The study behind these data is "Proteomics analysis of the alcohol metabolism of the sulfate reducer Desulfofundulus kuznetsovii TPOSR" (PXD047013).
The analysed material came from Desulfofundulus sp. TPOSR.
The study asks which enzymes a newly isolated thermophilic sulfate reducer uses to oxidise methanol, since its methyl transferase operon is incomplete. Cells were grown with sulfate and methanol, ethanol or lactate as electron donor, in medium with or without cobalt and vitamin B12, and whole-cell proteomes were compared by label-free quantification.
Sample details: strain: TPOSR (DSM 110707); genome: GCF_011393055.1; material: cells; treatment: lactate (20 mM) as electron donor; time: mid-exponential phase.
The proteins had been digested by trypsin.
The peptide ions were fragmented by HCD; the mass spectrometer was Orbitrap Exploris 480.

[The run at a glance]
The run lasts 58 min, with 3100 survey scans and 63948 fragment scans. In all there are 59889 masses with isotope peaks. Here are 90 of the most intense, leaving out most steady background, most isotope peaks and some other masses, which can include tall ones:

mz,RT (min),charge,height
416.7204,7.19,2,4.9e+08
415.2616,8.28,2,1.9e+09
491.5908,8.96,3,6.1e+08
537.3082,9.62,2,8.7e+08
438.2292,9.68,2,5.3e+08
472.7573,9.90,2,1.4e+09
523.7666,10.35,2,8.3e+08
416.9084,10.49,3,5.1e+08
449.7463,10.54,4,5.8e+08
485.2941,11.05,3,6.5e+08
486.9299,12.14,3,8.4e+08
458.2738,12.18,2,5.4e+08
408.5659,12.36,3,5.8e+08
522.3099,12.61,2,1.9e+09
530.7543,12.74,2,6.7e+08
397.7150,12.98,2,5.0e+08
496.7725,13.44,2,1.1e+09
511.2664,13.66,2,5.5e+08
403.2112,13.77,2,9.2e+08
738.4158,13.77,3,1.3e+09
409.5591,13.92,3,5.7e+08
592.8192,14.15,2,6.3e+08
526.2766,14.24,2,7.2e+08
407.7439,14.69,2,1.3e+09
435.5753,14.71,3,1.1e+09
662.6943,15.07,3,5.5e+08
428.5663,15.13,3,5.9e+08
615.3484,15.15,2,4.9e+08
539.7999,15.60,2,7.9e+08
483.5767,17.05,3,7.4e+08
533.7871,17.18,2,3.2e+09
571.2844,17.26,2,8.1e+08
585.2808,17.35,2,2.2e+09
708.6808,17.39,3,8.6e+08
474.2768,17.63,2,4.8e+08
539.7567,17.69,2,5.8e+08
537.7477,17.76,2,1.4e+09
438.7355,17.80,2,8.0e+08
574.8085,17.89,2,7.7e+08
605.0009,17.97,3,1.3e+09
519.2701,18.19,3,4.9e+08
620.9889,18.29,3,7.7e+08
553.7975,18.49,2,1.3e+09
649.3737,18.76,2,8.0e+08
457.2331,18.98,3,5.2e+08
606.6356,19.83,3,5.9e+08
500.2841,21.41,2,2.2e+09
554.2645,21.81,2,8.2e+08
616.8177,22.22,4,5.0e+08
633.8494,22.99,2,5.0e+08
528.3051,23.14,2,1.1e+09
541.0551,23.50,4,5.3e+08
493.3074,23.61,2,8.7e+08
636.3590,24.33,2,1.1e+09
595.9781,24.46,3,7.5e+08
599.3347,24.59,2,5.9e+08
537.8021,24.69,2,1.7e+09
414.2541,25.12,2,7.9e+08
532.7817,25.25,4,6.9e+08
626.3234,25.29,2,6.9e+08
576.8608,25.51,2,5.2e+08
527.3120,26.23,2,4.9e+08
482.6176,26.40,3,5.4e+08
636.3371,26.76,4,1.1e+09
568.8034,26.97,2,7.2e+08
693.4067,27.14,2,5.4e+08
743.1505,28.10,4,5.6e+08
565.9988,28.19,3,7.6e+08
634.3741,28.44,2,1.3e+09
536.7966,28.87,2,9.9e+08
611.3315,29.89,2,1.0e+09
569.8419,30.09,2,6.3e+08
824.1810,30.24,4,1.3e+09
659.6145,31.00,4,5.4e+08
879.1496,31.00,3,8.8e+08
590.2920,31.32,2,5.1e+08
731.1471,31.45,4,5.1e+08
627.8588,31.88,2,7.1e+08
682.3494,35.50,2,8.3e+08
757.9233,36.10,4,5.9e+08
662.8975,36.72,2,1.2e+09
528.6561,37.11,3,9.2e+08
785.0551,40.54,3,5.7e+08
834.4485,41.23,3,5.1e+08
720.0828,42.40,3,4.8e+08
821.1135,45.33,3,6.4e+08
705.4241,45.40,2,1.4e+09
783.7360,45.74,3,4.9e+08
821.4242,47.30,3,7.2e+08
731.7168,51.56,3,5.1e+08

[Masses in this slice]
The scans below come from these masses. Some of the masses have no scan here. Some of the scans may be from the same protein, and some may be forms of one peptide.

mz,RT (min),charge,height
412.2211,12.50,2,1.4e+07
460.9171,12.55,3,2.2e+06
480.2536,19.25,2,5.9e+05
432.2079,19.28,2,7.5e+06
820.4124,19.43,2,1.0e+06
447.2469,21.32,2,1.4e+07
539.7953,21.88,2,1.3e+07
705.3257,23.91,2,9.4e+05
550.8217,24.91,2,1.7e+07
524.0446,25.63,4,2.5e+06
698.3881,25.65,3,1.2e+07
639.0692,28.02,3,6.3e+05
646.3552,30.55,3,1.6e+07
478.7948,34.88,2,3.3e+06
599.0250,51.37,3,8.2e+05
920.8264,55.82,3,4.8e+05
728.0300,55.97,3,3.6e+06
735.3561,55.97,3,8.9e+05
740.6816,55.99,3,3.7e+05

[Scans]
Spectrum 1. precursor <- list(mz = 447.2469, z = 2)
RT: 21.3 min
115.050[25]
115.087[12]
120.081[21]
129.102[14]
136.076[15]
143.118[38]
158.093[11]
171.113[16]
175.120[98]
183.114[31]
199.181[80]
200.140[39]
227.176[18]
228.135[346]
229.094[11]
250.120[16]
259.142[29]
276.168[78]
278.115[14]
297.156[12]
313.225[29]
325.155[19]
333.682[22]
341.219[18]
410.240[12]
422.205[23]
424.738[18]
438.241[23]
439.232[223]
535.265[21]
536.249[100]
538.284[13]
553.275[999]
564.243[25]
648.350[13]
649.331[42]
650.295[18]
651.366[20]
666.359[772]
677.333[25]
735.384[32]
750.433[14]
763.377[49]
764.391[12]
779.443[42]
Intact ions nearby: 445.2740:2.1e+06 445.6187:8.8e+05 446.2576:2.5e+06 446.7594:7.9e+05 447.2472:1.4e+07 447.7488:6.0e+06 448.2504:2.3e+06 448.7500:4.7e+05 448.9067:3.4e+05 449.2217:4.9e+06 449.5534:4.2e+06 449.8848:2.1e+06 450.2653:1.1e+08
Best match: GGLLNYTR
Confidence: confident, 99%
Runners-up: none
From: Aconitase (SAMN02745219_01632, A0A1M6G4Z4, Desulfofundulus thermosubterraneus)
Fragment annotation:
b2 115.050
imm(Y) 136.076
internal GL-CO 143.118
y1-NH3 158.093
internal GL 171.113
y1 175.120
internal LL-CO 199.181
a3 200.140
internal LL 227.176
b3 228.135
internal NY-CO 250.120
y2-NH3 259.142
y2 276.168
internal NY 278.115
a4 313.225
y5(2+) 333.682
b4 341.219
y3-NH3 422.205
precursor-H2O(2+) 438.241
y3 439.232
y4-H2O 535.265
y4-NH3 536.249
y4 553.275
y5-H2O 648.350
y5-NH3 649.331
y5 666.359
y6 779.443

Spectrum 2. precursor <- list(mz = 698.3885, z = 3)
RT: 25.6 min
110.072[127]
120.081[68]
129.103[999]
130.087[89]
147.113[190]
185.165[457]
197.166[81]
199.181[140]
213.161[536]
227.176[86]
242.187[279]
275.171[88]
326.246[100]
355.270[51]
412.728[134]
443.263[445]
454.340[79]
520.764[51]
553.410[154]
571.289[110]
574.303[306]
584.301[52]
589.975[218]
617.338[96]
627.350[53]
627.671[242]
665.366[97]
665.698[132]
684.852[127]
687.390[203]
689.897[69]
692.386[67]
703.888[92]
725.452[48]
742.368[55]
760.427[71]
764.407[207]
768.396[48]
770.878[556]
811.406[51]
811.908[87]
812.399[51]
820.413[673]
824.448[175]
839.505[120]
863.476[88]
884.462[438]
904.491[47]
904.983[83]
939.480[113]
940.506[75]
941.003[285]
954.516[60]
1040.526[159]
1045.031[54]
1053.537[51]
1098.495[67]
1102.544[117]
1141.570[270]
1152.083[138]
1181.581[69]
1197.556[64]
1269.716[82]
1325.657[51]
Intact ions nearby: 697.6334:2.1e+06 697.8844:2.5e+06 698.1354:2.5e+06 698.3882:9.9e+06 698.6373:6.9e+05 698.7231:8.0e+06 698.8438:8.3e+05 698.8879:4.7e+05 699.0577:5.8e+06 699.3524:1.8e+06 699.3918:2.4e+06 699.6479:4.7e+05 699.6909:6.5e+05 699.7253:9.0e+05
Best match: VLIKVGDNITTDHIMPAGAK
Confidence: confident, 99%
Runners-up: none
From: Aconitase (SAMN02745219_01632, A0A1M6G4Z4, Desulfofundulus thermosubterraneus)
Fragment annotation:
imm(H) 110.072
y1-H2O 129.103
y1-NH3 130.087
y1 147.113
a2 185.165
internal LI-CO 199.181
b2 213.161
internal LI 227.176
internal IK 242.187
y3 275.171
b3 326.246
internal LIK 355.270
y8(2+) 412.728
y5 443.263
b4 454.340
y10(2+) 520.764
b5 553.410
y11(2+) 571.289
y6 574.303
y17(3+) 589.975
y18(3+) 627.671
y19(3+) 665.366
y19(3+)+i 665.698
y13(2+) 684.852
y7 687.390
precursor-H2O(3+) 692.386
b13(2+) 703.888
b7 725.452
y14(2+) 742.368
b14(2+) 760.427
y15(2+) 770.878
y16-H2O(2+) 811.406
y16-H2O(2+)+i 811.908
y16(2+) 820.413
y8 824.448
b8 839.505
y17(2+) 884.462
y9 939.480
y18(2+) 941.003
y10 1040.526
y11 1141.570
b12 1269.716

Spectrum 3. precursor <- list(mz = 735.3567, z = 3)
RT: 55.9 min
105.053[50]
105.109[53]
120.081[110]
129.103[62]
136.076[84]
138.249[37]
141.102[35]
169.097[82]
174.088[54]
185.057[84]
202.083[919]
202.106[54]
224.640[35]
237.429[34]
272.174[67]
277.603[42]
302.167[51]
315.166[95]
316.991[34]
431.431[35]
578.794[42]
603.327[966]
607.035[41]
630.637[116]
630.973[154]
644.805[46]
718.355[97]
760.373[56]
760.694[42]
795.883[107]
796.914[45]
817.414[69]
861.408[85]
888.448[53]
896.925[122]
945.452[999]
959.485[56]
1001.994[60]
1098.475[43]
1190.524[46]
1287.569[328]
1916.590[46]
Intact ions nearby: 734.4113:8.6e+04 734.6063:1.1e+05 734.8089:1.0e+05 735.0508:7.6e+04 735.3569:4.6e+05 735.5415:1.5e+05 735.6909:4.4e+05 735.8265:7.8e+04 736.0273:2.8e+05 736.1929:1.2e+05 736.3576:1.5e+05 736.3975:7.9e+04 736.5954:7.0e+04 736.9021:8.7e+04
Best match: SNIPAMAEYVFAAVDPSFPR with a sodium ion in place of a proton (+21.982 Da) (unlocalised)
Confidence: fairly confident, 90%
Runners-up: none
From: Aconitase (SAMN02745219_01632, A0A1M6G4Z4, Desulfofundulus thermosubterraneus)
Fragment annotation:
imm(F) 120.081
imm(Y) 136.076
internal PA-CO 141.102
internal PA 169.097
a2 174.088
b2-NH3 185.057
b2 202.083
y2 272.174
y5(2+) 302.167
b3 315.166
y5 603.327
y17(3+) 630.637
y17(3+)+i 630.973
y6 718.355
y13(2+) 760.373
y14(2+) 795.883
y7 817.414
y15(2+) 861.408
y8 888.448
y16(2+) 896.925
y17(2+) 945.452
y9 959.485
y18(2+) 1001.994

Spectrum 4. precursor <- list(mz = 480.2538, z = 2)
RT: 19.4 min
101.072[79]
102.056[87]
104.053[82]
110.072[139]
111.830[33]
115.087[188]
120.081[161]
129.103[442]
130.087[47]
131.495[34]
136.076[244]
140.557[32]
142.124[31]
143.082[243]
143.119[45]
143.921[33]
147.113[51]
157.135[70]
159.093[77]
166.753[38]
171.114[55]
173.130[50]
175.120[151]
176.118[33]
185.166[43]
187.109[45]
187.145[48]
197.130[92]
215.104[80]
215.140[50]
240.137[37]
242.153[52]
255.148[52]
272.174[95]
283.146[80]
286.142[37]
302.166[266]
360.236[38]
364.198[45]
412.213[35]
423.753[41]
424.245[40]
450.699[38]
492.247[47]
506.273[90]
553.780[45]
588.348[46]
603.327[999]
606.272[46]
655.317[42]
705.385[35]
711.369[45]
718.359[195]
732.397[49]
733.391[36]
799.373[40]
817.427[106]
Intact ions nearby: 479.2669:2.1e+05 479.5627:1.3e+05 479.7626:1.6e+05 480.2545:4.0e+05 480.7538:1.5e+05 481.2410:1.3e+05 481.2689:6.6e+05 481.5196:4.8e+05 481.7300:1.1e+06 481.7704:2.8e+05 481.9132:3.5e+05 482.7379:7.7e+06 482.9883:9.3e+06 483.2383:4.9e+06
Compared with scan 3, the neutral mass is about 1244.56 Da lighter. Shared peaks include scan 3's y2, y5, y5(2+), y6 and y7.
Best match: AAVDPSFPR
Confidence: confident, 99%
Runners-up: none
From: Aconitase (SAMN02745219_01632, A0A1M6G4Z4, Desulfofundulus thermosubterraneus)
Fragment annotation:
a2 115.087
imm(F) 120.081
b2 143.082
internal AV-CO 143.119
internal AV 171.114
y1 175.120
internal VD-CO 187.109
internal VD 215.104
b3 242.153
y2-NH3 255.148
y2 272.174
internal AVD 286.142
y5(2+) 302.166
y4 506.273
y5 603.327
y6 718.359
y7 817.427

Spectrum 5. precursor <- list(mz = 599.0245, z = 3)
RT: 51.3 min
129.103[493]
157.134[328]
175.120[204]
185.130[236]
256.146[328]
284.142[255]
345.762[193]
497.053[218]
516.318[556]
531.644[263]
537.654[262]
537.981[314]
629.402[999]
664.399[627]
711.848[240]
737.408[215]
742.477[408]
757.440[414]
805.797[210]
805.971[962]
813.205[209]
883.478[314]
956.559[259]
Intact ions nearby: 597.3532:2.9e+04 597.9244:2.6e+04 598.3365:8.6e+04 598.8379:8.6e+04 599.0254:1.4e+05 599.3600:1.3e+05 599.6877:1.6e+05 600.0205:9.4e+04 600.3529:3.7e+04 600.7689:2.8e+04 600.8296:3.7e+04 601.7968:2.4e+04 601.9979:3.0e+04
Best match: LAPWATAKDVILEVLR
Confidence: confident, 99%
Runners-up: none
From: Aconitase (SAMN02745219_01632, A0A1M6G4Z4, Desulfofundulus thermosubterraneus)
Fragment annotation:
a2 157.134
y1 175.120
b2 185.130
internal PW-CO 256.146
internal PW 284.142
y4 516.318
y5 629.402
y12(2+) 664.399
y6 742.477
y13(2+) 757.440
y14(2+) 805.971
y8 956.559

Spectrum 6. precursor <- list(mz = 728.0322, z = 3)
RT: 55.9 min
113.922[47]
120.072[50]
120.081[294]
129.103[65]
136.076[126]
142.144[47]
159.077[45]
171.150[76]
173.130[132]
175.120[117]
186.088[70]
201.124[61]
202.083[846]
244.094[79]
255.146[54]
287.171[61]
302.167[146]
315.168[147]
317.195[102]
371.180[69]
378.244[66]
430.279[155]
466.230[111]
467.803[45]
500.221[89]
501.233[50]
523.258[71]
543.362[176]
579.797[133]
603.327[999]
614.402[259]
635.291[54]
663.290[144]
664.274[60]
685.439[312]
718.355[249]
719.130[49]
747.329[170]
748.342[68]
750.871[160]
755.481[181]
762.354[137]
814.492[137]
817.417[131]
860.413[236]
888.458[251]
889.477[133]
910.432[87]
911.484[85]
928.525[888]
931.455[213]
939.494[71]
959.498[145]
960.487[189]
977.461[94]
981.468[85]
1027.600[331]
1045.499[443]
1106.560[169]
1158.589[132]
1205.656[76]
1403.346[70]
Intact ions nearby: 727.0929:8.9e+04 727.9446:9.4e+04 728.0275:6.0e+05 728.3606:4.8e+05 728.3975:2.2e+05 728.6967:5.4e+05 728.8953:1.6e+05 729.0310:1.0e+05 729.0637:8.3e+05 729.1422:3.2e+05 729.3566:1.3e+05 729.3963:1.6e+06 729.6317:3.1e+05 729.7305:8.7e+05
Against scan 3, the neutral mass is about 21.97 Da lighter. The peaks in common include scan 3's b2, b3, y5, y5(2+), y6, y7, y8 and y9.
Best match: SNIPAMAEYVFAAVDPSFPR
Confidence: fairly confident, 90%
Runners-up: none
From: Aconitase (SAMN02745219_01632, A0A1M6G4Z4, Desulfofundulus thermosubterraneus)
Fragment annotation:
imm(F) 120.081
imm(Y) 136.076
y1 175.120
b2 202.083
y2-NH3 255.146
a3 287.171
y5(2+) 302.167
b3 315.168
b5-NH3 466.230
internal PAMAE 500.221
y5 603.327
y6 718.355
y7 817.417
y8 888.458
y9 959.498
y10 1106.560

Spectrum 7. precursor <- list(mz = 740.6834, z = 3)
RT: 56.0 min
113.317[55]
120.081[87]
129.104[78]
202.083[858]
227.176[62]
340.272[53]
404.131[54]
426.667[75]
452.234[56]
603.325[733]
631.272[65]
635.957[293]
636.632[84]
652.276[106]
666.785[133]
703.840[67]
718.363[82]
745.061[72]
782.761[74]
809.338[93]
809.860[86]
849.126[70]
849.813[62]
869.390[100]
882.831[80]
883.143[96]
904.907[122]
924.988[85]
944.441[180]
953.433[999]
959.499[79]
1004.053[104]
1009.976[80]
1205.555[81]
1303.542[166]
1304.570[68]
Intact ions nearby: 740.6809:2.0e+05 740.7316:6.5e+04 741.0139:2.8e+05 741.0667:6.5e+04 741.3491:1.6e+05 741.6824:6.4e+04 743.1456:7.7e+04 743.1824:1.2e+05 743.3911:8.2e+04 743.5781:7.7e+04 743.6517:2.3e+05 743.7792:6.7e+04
Best match: SNIPAMAEYVFAAVDPSFPR, carrying a potassium ion in place of a proton (+37.956 Da) at an undetermined site
Confidence: tentative, 40%
Runners-up: none
From: Aconitase (SAMN02745219_01632, A0A1M6G4Z4, Desulfofundulus thermosubterraneus), if the peptide is right
Fragment annotation:
imm(F) 120.081
b2 202.083
y5 603.325
y17(3+) 635.957
y15(2+) 869.390
y16(2+) 904.907
y17(2+) 953.433
y9 959.499
y18(2+) 1009.976

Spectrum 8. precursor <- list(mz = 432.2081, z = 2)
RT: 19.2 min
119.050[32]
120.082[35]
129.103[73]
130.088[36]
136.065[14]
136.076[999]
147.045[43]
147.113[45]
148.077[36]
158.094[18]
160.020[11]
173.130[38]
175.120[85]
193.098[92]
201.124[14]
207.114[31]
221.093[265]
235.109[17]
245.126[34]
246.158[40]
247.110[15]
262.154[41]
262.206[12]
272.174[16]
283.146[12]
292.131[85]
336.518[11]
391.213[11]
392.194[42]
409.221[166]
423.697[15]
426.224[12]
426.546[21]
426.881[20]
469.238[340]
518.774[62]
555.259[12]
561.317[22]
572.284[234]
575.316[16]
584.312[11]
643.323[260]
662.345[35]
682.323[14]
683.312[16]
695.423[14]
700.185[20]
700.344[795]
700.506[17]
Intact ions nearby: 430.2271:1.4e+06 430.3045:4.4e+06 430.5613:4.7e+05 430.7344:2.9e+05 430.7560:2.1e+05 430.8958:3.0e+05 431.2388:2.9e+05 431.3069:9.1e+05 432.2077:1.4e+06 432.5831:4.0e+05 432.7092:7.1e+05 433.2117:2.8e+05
Best match: YGAYFSR
Confidence: confident, 99%
Runners-up: none
From: Aconitase (SAMN02745219_01632, A0A1M6G4Z4, Desulfofundulus thermosubterraneus)
Fragment annotation:
imm(F) 120.082
imm(Y) 136.076
y1-NH3 158.094
y1 175.120
a2 193.098
internal AY-CO 207.114
b2 221.093
internal AY 235.109
y2-NH3 245.126
y2 262.154
b3 292.131
y3-H2O 391.213
y3-NH3 392.194
y3 409.221
precursor-NH3(2+) 423.697
y4-NH3 555.259
y4 572.284
y5 643.323
y6-NH3 683.312
y6 700.344

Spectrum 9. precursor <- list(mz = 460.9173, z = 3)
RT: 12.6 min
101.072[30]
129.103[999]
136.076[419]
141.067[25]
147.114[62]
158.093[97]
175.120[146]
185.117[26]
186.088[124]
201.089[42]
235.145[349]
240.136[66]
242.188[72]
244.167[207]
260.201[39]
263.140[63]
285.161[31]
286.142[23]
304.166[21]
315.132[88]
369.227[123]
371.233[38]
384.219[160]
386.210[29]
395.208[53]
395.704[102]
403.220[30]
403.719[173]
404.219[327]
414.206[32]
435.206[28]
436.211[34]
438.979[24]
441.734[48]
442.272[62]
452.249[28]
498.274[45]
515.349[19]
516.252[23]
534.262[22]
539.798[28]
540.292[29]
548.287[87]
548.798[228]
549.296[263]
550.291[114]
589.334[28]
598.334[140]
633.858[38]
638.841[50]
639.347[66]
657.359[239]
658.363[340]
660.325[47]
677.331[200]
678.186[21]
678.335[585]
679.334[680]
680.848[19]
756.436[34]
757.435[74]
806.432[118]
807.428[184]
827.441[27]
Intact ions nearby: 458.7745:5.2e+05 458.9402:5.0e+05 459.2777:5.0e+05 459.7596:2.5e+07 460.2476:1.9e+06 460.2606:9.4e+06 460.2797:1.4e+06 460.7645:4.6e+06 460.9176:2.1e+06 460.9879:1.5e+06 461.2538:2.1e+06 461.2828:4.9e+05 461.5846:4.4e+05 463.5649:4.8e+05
Best match: NAVTIDHDAIRR
Confidence: fairly confident, 90%
Runners-up: none
From: IS1634 family transposase (GFC01_14355, A0A6N7IW89, Desulfofundulus thermobenzoicus)
Fragment annotation:
a2 158.093
y1 175.120
b2 186.088
b3 285.161
y6(2+) 384.219
b4 386.210
y7(2+) 441.734
y8(2+) 498.274
y4 515.349
y9-H2O(2+) 539.798
y9-NH3(2+) 540.292
y9(2+) 548.798
y9(2+)+i 549.296
y10-H2O(2+) 589.334
y10(2+) 598.334
y11(2+) 633.858

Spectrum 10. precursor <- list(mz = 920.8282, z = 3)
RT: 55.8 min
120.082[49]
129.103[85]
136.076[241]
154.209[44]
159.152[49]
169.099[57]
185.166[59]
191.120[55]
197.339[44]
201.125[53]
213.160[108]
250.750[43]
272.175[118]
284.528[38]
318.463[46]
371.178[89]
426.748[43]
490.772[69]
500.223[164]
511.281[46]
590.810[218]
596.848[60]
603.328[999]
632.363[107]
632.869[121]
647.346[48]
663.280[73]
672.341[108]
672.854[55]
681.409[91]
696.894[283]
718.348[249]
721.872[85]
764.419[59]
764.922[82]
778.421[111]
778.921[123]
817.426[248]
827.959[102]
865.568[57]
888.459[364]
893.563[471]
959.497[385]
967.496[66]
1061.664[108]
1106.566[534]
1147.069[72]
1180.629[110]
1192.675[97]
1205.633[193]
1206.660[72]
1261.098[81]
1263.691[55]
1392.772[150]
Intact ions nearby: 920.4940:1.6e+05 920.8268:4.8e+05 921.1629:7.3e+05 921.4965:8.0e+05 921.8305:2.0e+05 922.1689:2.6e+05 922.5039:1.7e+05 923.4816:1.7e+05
Compared with scan 6, this peptide measures about 578.39 Da heavier. Recurring here: scan 6's y5, y6, y7, y8, y9 and y10. Shifted by that mass: scan 6's b3 to 893.563 (b8 here).
Best match: VLPLRSNIPAMAEYVFAAVDPSFPR
Confidence: confident, 99%
Runners-up: none
From: Aconitase (SAMN02745219_01632, A0A1M6G4Z4, Desulfofundulus thermosubterraneus)
Fragment annotation:
imm(F) 120.082
imm(Y) 136.076
internal PA 169.099
a2 185.166
b2 213.160
y2 272.175
internal PAMA 371.178
internal PAMAE 500.223
b11(2+) 596.848
y5 603.328
b12(2+) 632.363
b12(2+)+i 632.869
internal PAMAEY 663.280
internal PLRSNI 681.409
b13(2+) 696.894
y6 718.348
b14(2+) 778.421
b14(2+)+i 778.921
y7 817.426
b15(2+) 827.959
a8 865.568
y8 888.459
b8 893.563
y9 959.497
b10 1061.664
y10 1106.566
b11 1192.675
y11 1205.633
b13 1392.772

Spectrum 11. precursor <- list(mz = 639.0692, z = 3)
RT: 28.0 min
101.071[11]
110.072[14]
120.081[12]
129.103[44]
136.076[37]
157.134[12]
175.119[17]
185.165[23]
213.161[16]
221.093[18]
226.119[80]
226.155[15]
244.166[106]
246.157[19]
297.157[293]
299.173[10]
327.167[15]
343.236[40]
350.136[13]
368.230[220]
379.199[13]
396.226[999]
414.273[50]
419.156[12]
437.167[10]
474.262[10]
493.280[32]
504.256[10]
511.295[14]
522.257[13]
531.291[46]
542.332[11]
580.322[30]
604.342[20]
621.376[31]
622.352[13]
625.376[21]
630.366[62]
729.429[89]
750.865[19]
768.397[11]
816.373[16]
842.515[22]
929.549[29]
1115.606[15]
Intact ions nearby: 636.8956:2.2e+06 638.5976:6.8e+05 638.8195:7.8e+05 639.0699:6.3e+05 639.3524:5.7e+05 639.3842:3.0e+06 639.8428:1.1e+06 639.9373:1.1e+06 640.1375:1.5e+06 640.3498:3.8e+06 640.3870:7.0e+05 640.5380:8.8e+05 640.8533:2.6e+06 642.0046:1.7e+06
Best match: TGITTRLINFIKIIVGR
Confidence: doubtful, 35%
Runners-up: none
From: TRAP transporter large permease subunit (GFC01_00355, A0A6N7ILB6, Desulfofundulus thermobenzoicus), if the peptide is right
Fragment annotation:
imm(F) 120.081
y1 175.119
a3 244.166
y6(2+) 343.236
b5 474.262
b6 630.366
b15(2+) 842.515
Likely co-fragmented peptide: YGESIVVGIDAR, 2+, precursor 639.84. Ions: b2 221.093, y2 246.157, b3 350.136, b4 437.167, y5 531.291, y7 729.429, y9 929.549, y11 1115.606

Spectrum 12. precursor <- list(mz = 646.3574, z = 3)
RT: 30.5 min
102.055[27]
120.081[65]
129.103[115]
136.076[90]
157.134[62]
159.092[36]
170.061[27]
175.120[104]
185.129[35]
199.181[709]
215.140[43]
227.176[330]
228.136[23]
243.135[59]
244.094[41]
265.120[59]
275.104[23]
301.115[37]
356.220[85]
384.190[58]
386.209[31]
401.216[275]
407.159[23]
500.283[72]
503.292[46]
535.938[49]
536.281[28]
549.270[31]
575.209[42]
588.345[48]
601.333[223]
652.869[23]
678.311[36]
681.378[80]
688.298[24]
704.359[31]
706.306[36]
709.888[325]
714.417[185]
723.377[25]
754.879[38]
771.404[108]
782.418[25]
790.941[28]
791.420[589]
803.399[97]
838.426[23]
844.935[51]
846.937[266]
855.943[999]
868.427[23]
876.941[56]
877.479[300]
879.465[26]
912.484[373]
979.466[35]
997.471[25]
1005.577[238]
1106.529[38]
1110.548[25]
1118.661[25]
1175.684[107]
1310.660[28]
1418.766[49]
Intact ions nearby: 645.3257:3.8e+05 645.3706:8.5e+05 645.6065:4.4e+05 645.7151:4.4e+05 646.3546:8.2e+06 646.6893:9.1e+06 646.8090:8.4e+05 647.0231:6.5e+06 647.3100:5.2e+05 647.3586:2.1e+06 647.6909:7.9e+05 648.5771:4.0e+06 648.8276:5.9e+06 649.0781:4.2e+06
Best match: ILEYGGEGIKYLTVPER
Confidence: fairly confident, 90%
Runners-up: none
From: Aconitase (SAMN02745219_01632, A0A1M6G4Z4, Desulfofundulus thermosubterraneus)
Fragment annotation:
imm(E) 102.055
imm(Y) 136.076
y1 175.120
a2 199.181
internal LT 215.140
b2 227.176
internal LE 243.135
internal GGE 244.094
internal GGEG 301.115
b3 356.220
y3-NH3 384.190
y3 401.216
internal EYGG 407.159
y4 500.283
y8(2+) 503.292
y10(2+) 588.345
y5 601.333
y11(2+) 652.869
y12(2+) 681.378
y13(2+) 709.888
y6 714.417
y14-H2O(2+) 782.418
y14(2+) 791.420
y15-H2O(2+) 846.937
y15(2+) 855.943
y7 877.479
y16(2+) 912.484
y8 1005.577
y9 1118.661
y10 1175.684
y13 1418.766

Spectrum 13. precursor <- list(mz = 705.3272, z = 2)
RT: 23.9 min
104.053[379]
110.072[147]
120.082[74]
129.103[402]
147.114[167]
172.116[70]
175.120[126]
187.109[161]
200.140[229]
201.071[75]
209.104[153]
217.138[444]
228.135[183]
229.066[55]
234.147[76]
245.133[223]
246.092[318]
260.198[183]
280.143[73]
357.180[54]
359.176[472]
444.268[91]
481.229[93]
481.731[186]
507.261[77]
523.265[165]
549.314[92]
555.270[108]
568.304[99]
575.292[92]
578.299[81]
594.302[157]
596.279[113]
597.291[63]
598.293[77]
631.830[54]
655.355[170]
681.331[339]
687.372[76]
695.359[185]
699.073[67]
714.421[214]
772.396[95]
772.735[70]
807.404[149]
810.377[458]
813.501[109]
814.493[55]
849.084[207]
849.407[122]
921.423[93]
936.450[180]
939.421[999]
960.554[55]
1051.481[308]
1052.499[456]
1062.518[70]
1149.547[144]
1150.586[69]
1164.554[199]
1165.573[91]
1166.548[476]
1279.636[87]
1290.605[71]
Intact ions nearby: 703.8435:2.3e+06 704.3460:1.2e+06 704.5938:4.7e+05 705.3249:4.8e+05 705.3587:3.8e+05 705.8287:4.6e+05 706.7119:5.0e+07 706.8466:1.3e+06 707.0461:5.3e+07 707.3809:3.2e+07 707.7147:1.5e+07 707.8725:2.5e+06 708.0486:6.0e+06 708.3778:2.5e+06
Best match: MNLDETQASWSK
Confidence: confident, 99%
Runners-up: none
From: IS1634 family transposase (GFC01_14355, A0A6N7IW89, Desulfofundulus thermobenzoicus)
Fragment annotation:
imm(M) 104.053
y1-H2O 129.103
y1 147.114
b2-NH3 229.066
y2 234.147
b2 246.092
b3 359.176
y4 507.261
y5 578.299
y7 807.404
y8 936.450
y9 1051.481
y10 1164.554

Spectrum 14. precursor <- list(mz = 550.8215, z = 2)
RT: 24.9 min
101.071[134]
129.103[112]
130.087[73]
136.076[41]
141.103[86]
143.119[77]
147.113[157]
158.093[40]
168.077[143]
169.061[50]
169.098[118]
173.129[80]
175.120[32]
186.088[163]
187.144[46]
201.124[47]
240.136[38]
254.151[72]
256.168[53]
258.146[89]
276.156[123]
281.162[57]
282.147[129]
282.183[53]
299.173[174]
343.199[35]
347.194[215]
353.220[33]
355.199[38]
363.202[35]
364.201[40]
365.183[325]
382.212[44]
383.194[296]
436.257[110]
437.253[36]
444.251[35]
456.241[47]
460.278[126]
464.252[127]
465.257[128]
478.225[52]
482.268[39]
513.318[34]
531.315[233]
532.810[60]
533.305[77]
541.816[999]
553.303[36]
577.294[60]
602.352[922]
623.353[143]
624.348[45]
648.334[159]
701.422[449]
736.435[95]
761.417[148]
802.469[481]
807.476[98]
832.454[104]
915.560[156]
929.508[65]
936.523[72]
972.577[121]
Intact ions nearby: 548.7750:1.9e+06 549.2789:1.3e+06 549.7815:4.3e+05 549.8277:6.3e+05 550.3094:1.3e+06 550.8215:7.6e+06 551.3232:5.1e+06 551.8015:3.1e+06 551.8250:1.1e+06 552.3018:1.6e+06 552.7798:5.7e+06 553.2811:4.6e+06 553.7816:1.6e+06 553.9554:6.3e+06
Best match: QGLTVAALAEK
Confidence: confident, 99%
Runners-up: none
From: Predicted transcription factor, homolog of eukaryotic MBF1 (SAMN02745219_02118, A0A1M6HVD3, Desulfofundulus thermosubterraneus)
Fragment annotation:
a1 101.071
y1-H2O 129.103
y1-NH3 130.087
y1 147.113
a2 158.093
b2-H2O 168.077
b2-NH3 169.061
internal TV-CO 173.129
b2 186.088
internal TV 201.124
internal AAL 256.168
y2-H2O 258.146
y2 276.156
b3-H2O 281.162
b3-NH3 282.147
b3 299.173
internal TVAA 343.199
y3 347.194
b4-H2O 382.212
b4-NH3 383.194
y4 460.278
y5 531.315
precursor-H2O(2+) 541.816
b6-NH3 553.303
y6 602.352
b7-H2O 623.353
y7 701.422
b8-H2O 736.435
y8 802.469
b9-H2O 807.476
y9 915.560
b10-H2O 936.523
y10 972.577

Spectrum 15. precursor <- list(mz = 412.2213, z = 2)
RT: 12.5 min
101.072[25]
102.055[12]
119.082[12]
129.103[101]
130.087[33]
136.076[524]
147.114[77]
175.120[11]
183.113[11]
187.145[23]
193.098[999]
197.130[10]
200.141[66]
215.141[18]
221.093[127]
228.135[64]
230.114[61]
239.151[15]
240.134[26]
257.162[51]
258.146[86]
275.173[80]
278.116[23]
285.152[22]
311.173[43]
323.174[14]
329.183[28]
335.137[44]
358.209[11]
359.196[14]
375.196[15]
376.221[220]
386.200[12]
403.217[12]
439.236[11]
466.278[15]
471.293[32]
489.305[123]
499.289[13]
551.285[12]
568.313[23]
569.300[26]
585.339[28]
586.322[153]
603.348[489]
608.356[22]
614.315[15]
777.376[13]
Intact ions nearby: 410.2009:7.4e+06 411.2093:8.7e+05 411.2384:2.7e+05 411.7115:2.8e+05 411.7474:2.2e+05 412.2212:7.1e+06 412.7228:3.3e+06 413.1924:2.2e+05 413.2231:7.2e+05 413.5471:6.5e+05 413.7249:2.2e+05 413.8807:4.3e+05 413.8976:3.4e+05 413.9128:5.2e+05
Best match: GYNLTQK
Confidence: confident, 99%
Runners-up: none
From: Aconitase (SAMN02745219_01632, A0A1M6G4Z4, Desulfofundulus thermosubterraneus)
Fragment annotation:
imm(Q) 101.072
y1-H2O 129.103
y1-NH3 130.087
imm(Y) 136.076
y1 147.114
internal LT-CO 187.145
a2 193.098
internal LT-H2O 197.130
internal NL-CO 200.141
internal LT 215.141
b2 221.093
internal NL 228.135
internal TQ 230.114
y2-H2O 257.162
y2-NH3 258.146
y2 275.173
internal YN 278.116
internal NLT-H2O 311.173
internal NLT 329.183
b3 335.137
y3-H2O 358.209
y3-NH3 359.196
y6-NH3(2+) 375.196
y3 376.221
precursor-H2O(2+) 403.217
y4-H2O 471.293
y4 489.305
y5-H2O 585.339
y5-NH3 586.322
y5 603.348

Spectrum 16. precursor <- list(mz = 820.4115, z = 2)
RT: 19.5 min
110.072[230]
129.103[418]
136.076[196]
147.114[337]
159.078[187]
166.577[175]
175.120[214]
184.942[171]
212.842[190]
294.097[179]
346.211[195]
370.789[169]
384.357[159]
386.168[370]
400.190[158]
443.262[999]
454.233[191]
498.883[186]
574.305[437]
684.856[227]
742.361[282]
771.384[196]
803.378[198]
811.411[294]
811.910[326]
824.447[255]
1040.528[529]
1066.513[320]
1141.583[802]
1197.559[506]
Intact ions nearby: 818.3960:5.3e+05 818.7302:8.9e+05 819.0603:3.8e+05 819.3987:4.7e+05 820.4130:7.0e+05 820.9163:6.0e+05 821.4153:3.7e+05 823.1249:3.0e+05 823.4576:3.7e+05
Compared with scan 2, the neutral mass is about 453.34 Da lighter. Recurring here: scan 2's y1, y5, y6, y8, y10, y11, y13(2+) and y14(2+). Moved by the same mass: that scan's b8 to 386.168 (b4 here).
Best match: VGDNITTDHIMPAGAK
Confidence: confident, 99%
Runners-up: none
From: Aconitase (SAMN02745219_01632, A0A1M6G4Z4, Desulfofundulus thermosubterraneus)
Fragment annotation:
imm(H) 110.072
a2 129.103
y1 147.114
y4 346.211
b4 386.168
y5 443.262
y6 574.305
y13(2+) 684.856
y14(2+) 742.361
precursor-H2O(2+) 811.411
precursor-NH3(2+) 811.910
y8 824.447
y10 1040.528
b10 1066.513
y11 1141.583
b11 1197.559

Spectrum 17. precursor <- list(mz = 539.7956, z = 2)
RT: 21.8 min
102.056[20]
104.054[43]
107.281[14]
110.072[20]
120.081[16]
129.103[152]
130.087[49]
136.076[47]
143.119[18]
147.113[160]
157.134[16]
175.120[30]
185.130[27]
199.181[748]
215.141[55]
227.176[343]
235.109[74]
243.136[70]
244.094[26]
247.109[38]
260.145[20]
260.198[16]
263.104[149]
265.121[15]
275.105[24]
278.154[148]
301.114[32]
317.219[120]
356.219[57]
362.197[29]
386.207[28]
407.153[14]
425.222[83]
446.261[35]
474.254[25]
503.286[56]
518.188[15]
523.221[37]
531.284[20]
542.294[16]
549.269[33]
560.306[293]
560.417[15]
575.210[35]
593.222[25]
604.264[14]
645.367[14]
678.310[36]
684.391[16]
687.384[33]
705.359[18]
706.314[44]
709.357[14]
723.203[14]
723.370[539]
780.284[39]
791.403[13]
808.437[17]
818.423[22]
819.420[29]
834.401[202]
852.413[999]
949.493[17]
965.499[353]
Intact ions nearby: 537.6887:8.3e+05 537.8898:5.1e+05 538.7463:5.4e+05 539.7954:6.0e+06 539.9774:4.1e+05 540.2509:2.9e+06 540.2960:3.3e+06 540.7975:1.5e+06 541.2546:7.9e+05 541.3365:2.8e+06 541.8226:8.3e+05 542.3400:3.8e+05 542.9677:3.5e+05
Relative to scan 12, the neutral mass is about 858.47 Da lighter. Shared peaks include that scan's b2 and b3. Shifted by that mass: that scan's y10 to 317.219 (y3 here), y13 to 560.306 (y6 here).
Best match: ILEYGGEGIK
Confidence: confident, 99%
Runners-up: none
From: Aconitase (SAMN02745219_01632, A0A1M6G4Z4, Desulfofundulus thermosubterraneus)
Fragment annotation:
imm(E) 102.056
y1-H2O 129.103
y1-NH3 130.087
imm(Y) 136.076
y1 147.113
a2 199.181
internal LE-CO 215.141
b2 227.176
internal LE 243.136
internal GGE 244.094
y2 260.198
internal GGEG 301.114
y3 317.219
b3 356.219
y4 446.261
y5 503.286
precursor-NH3(2+) 531.284
y6-H2O 542.294
y6 560.306
y7-H2O 705.359
y7 723.370
y8-H2O 834.401
y8 852.413
y9 965.499

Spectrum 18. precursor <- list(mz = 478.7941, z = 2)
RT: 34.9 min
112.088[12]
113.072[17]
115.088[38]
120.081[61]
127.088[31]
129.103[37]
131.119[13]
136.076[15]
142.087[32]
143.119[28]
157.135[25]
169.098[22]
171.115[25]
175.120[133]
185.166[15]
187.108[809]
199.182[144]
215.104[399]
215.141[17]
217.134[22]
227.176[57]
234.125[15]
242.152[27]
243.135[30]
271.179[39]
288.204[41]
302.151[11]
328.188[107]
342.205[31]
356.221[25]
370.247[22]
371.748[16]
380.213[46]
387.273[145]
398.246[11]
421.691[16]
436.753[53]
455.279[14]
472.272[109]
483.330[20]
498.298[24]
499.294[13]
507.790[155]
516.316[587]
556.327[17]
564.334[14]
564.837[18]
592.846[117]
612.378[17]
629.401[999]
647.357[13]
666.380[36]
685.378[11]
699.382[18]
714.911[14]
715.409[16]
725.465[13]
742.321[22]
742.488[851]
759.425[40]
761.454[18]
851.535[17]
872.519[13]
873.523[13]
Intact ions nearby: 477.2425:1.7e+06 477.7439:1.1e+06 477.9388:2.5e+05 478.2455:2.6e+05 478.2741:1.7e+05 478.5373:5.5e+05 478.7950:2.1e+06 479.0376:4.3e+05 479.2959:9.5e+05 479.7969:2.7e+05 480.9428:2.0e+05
Against scan 5, the neutral mass is about 838.48 Da lighter. The peaks in common include that scan's y1, y4, y5 and y6.
Best match: DVILEVLR
Confidence: confident, 99%
Runners-up: none
From: Aconitase (SAMN02745219_01632, A0A1M6G4Z4, Desulfofundulus thermosubterraneus)
Fragment annotation:
imm(R-NH3) 112.088
y1 175.120
a2 187.108
internal IL-CO 199.182
b2 215.104
internal LE-CO 215.141
internal IL 227.176
internal LE 243.135
y2-NH3 271.179
y2 288.204
b3 328.188
internal LEV 342.205
internal ILE 356.221
y3-NH3 370.247
y6(2+) 371.748
y3 387.273
y4-NH3 499.294
y4 516.316
y5-NH3 612.378
y5 629.401
y6-NH3 725.465
y6 742.488

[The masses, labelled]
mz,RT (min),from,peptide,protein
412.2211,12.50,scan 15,GYNLTQK,Aconitase (A0A1M6G4Z4)
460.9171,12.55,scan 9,NAVTIDHDAIRR,IS1634 family transposase (A0A6N7IW89)
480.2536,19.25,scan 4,AAVDPSFPR,Aconitase (A0A1M6G4Z4)
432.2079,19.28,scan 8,YGAYFSR,Aconitase (A0A1M6G4Z4)
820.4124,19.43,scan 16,VGDNITTDHIMPAGAK,Aconitase (A0A1M6G4Z4)
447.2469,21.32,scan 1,GGLLNYTR,Aconitase (A0A1M6G4Z4)
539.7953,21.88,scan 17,ILEYGGEGIK,Aconitase (A0A1M6G4Z4)
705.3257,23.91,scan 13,MNLDETQASWSK,IS1634 family transposase (A0A6N7IW89)
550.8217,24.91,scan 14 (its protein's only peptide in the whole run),QGLTVAALAEK,"Predicted transcription factor, homolog of eukaryotic MBF1 (A0A1M6HVD3) (rests on one peptide)"
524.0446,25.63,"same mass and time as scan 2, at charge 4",VLIKVGDNITTDHIMPAGAK,Aconitase (A0A1M6G4Z4)
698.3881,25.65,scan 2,VLIKVGDNITTDHIMPAGAK,Aconitase (A0A1M6G4Z4)
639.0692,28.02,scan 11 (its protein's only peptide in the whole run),TGITTRLINFIKIIVGR (only a guess),"TRAP transporter large permease subunit (A0A6N7ILB6), if the peptide is right (rests on one peptide)"
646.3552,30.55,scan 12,ILEYGGEGIKYLTVPER,Aconitase (A0A1M6G4Z4)
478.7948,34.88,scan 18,DVILEVLR,Aconitase (A0A1M6G4Z4)
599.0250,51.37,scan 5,LAPWATAKDVILEVLR,Aconitase (A0A1M6G4Z4)
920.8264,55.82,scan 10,VLPLRSNIPAMAEYVFAAVDPSFPR,Aconitase (A0A1M6G4Z4)
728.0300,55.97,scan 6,SNIPAMAEYVFAAVDPSFPR,Aconitase (A0A1M6G4Z4)
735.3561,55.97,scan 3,SNIPAMAEYVFAAVDPSFPR with a sodium ion in place of a proton (+21.982 Da) (unlocalised),Aconitase (A0A1M6G4Z4)
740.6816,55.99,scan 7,SNIPAMAEYVFAAVDPSFPR with a potassium ion in place of a proton (+37.956 Da); the site is not settled (only a guess),"Aconitase (A0A1M6G4Z4), if the peptide is right"

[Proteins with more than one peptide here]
- Scans 1, 2, 3, 4, 5, 6, 8, 10, 12, 15, 16, 17 and 18: 12 peptides of Aconitase (SAMN02745219_01632, A0A1M6G4Z4, Desulfofundulus thermosubterraneus). These scans cover residues 2-8, 88-94, 165-180, 191-207, 469-513 and 631-638 of its 640 residues. Scan 7 may belong here too.
- Scans 9 and 13: 2 peptides of IS1634 family transposase (GFC01_14355, A0A6N7IW89, Desulfofundulus thermobenzoicus). These scans cover residues 68-79 and 382-393 of its 529 residues.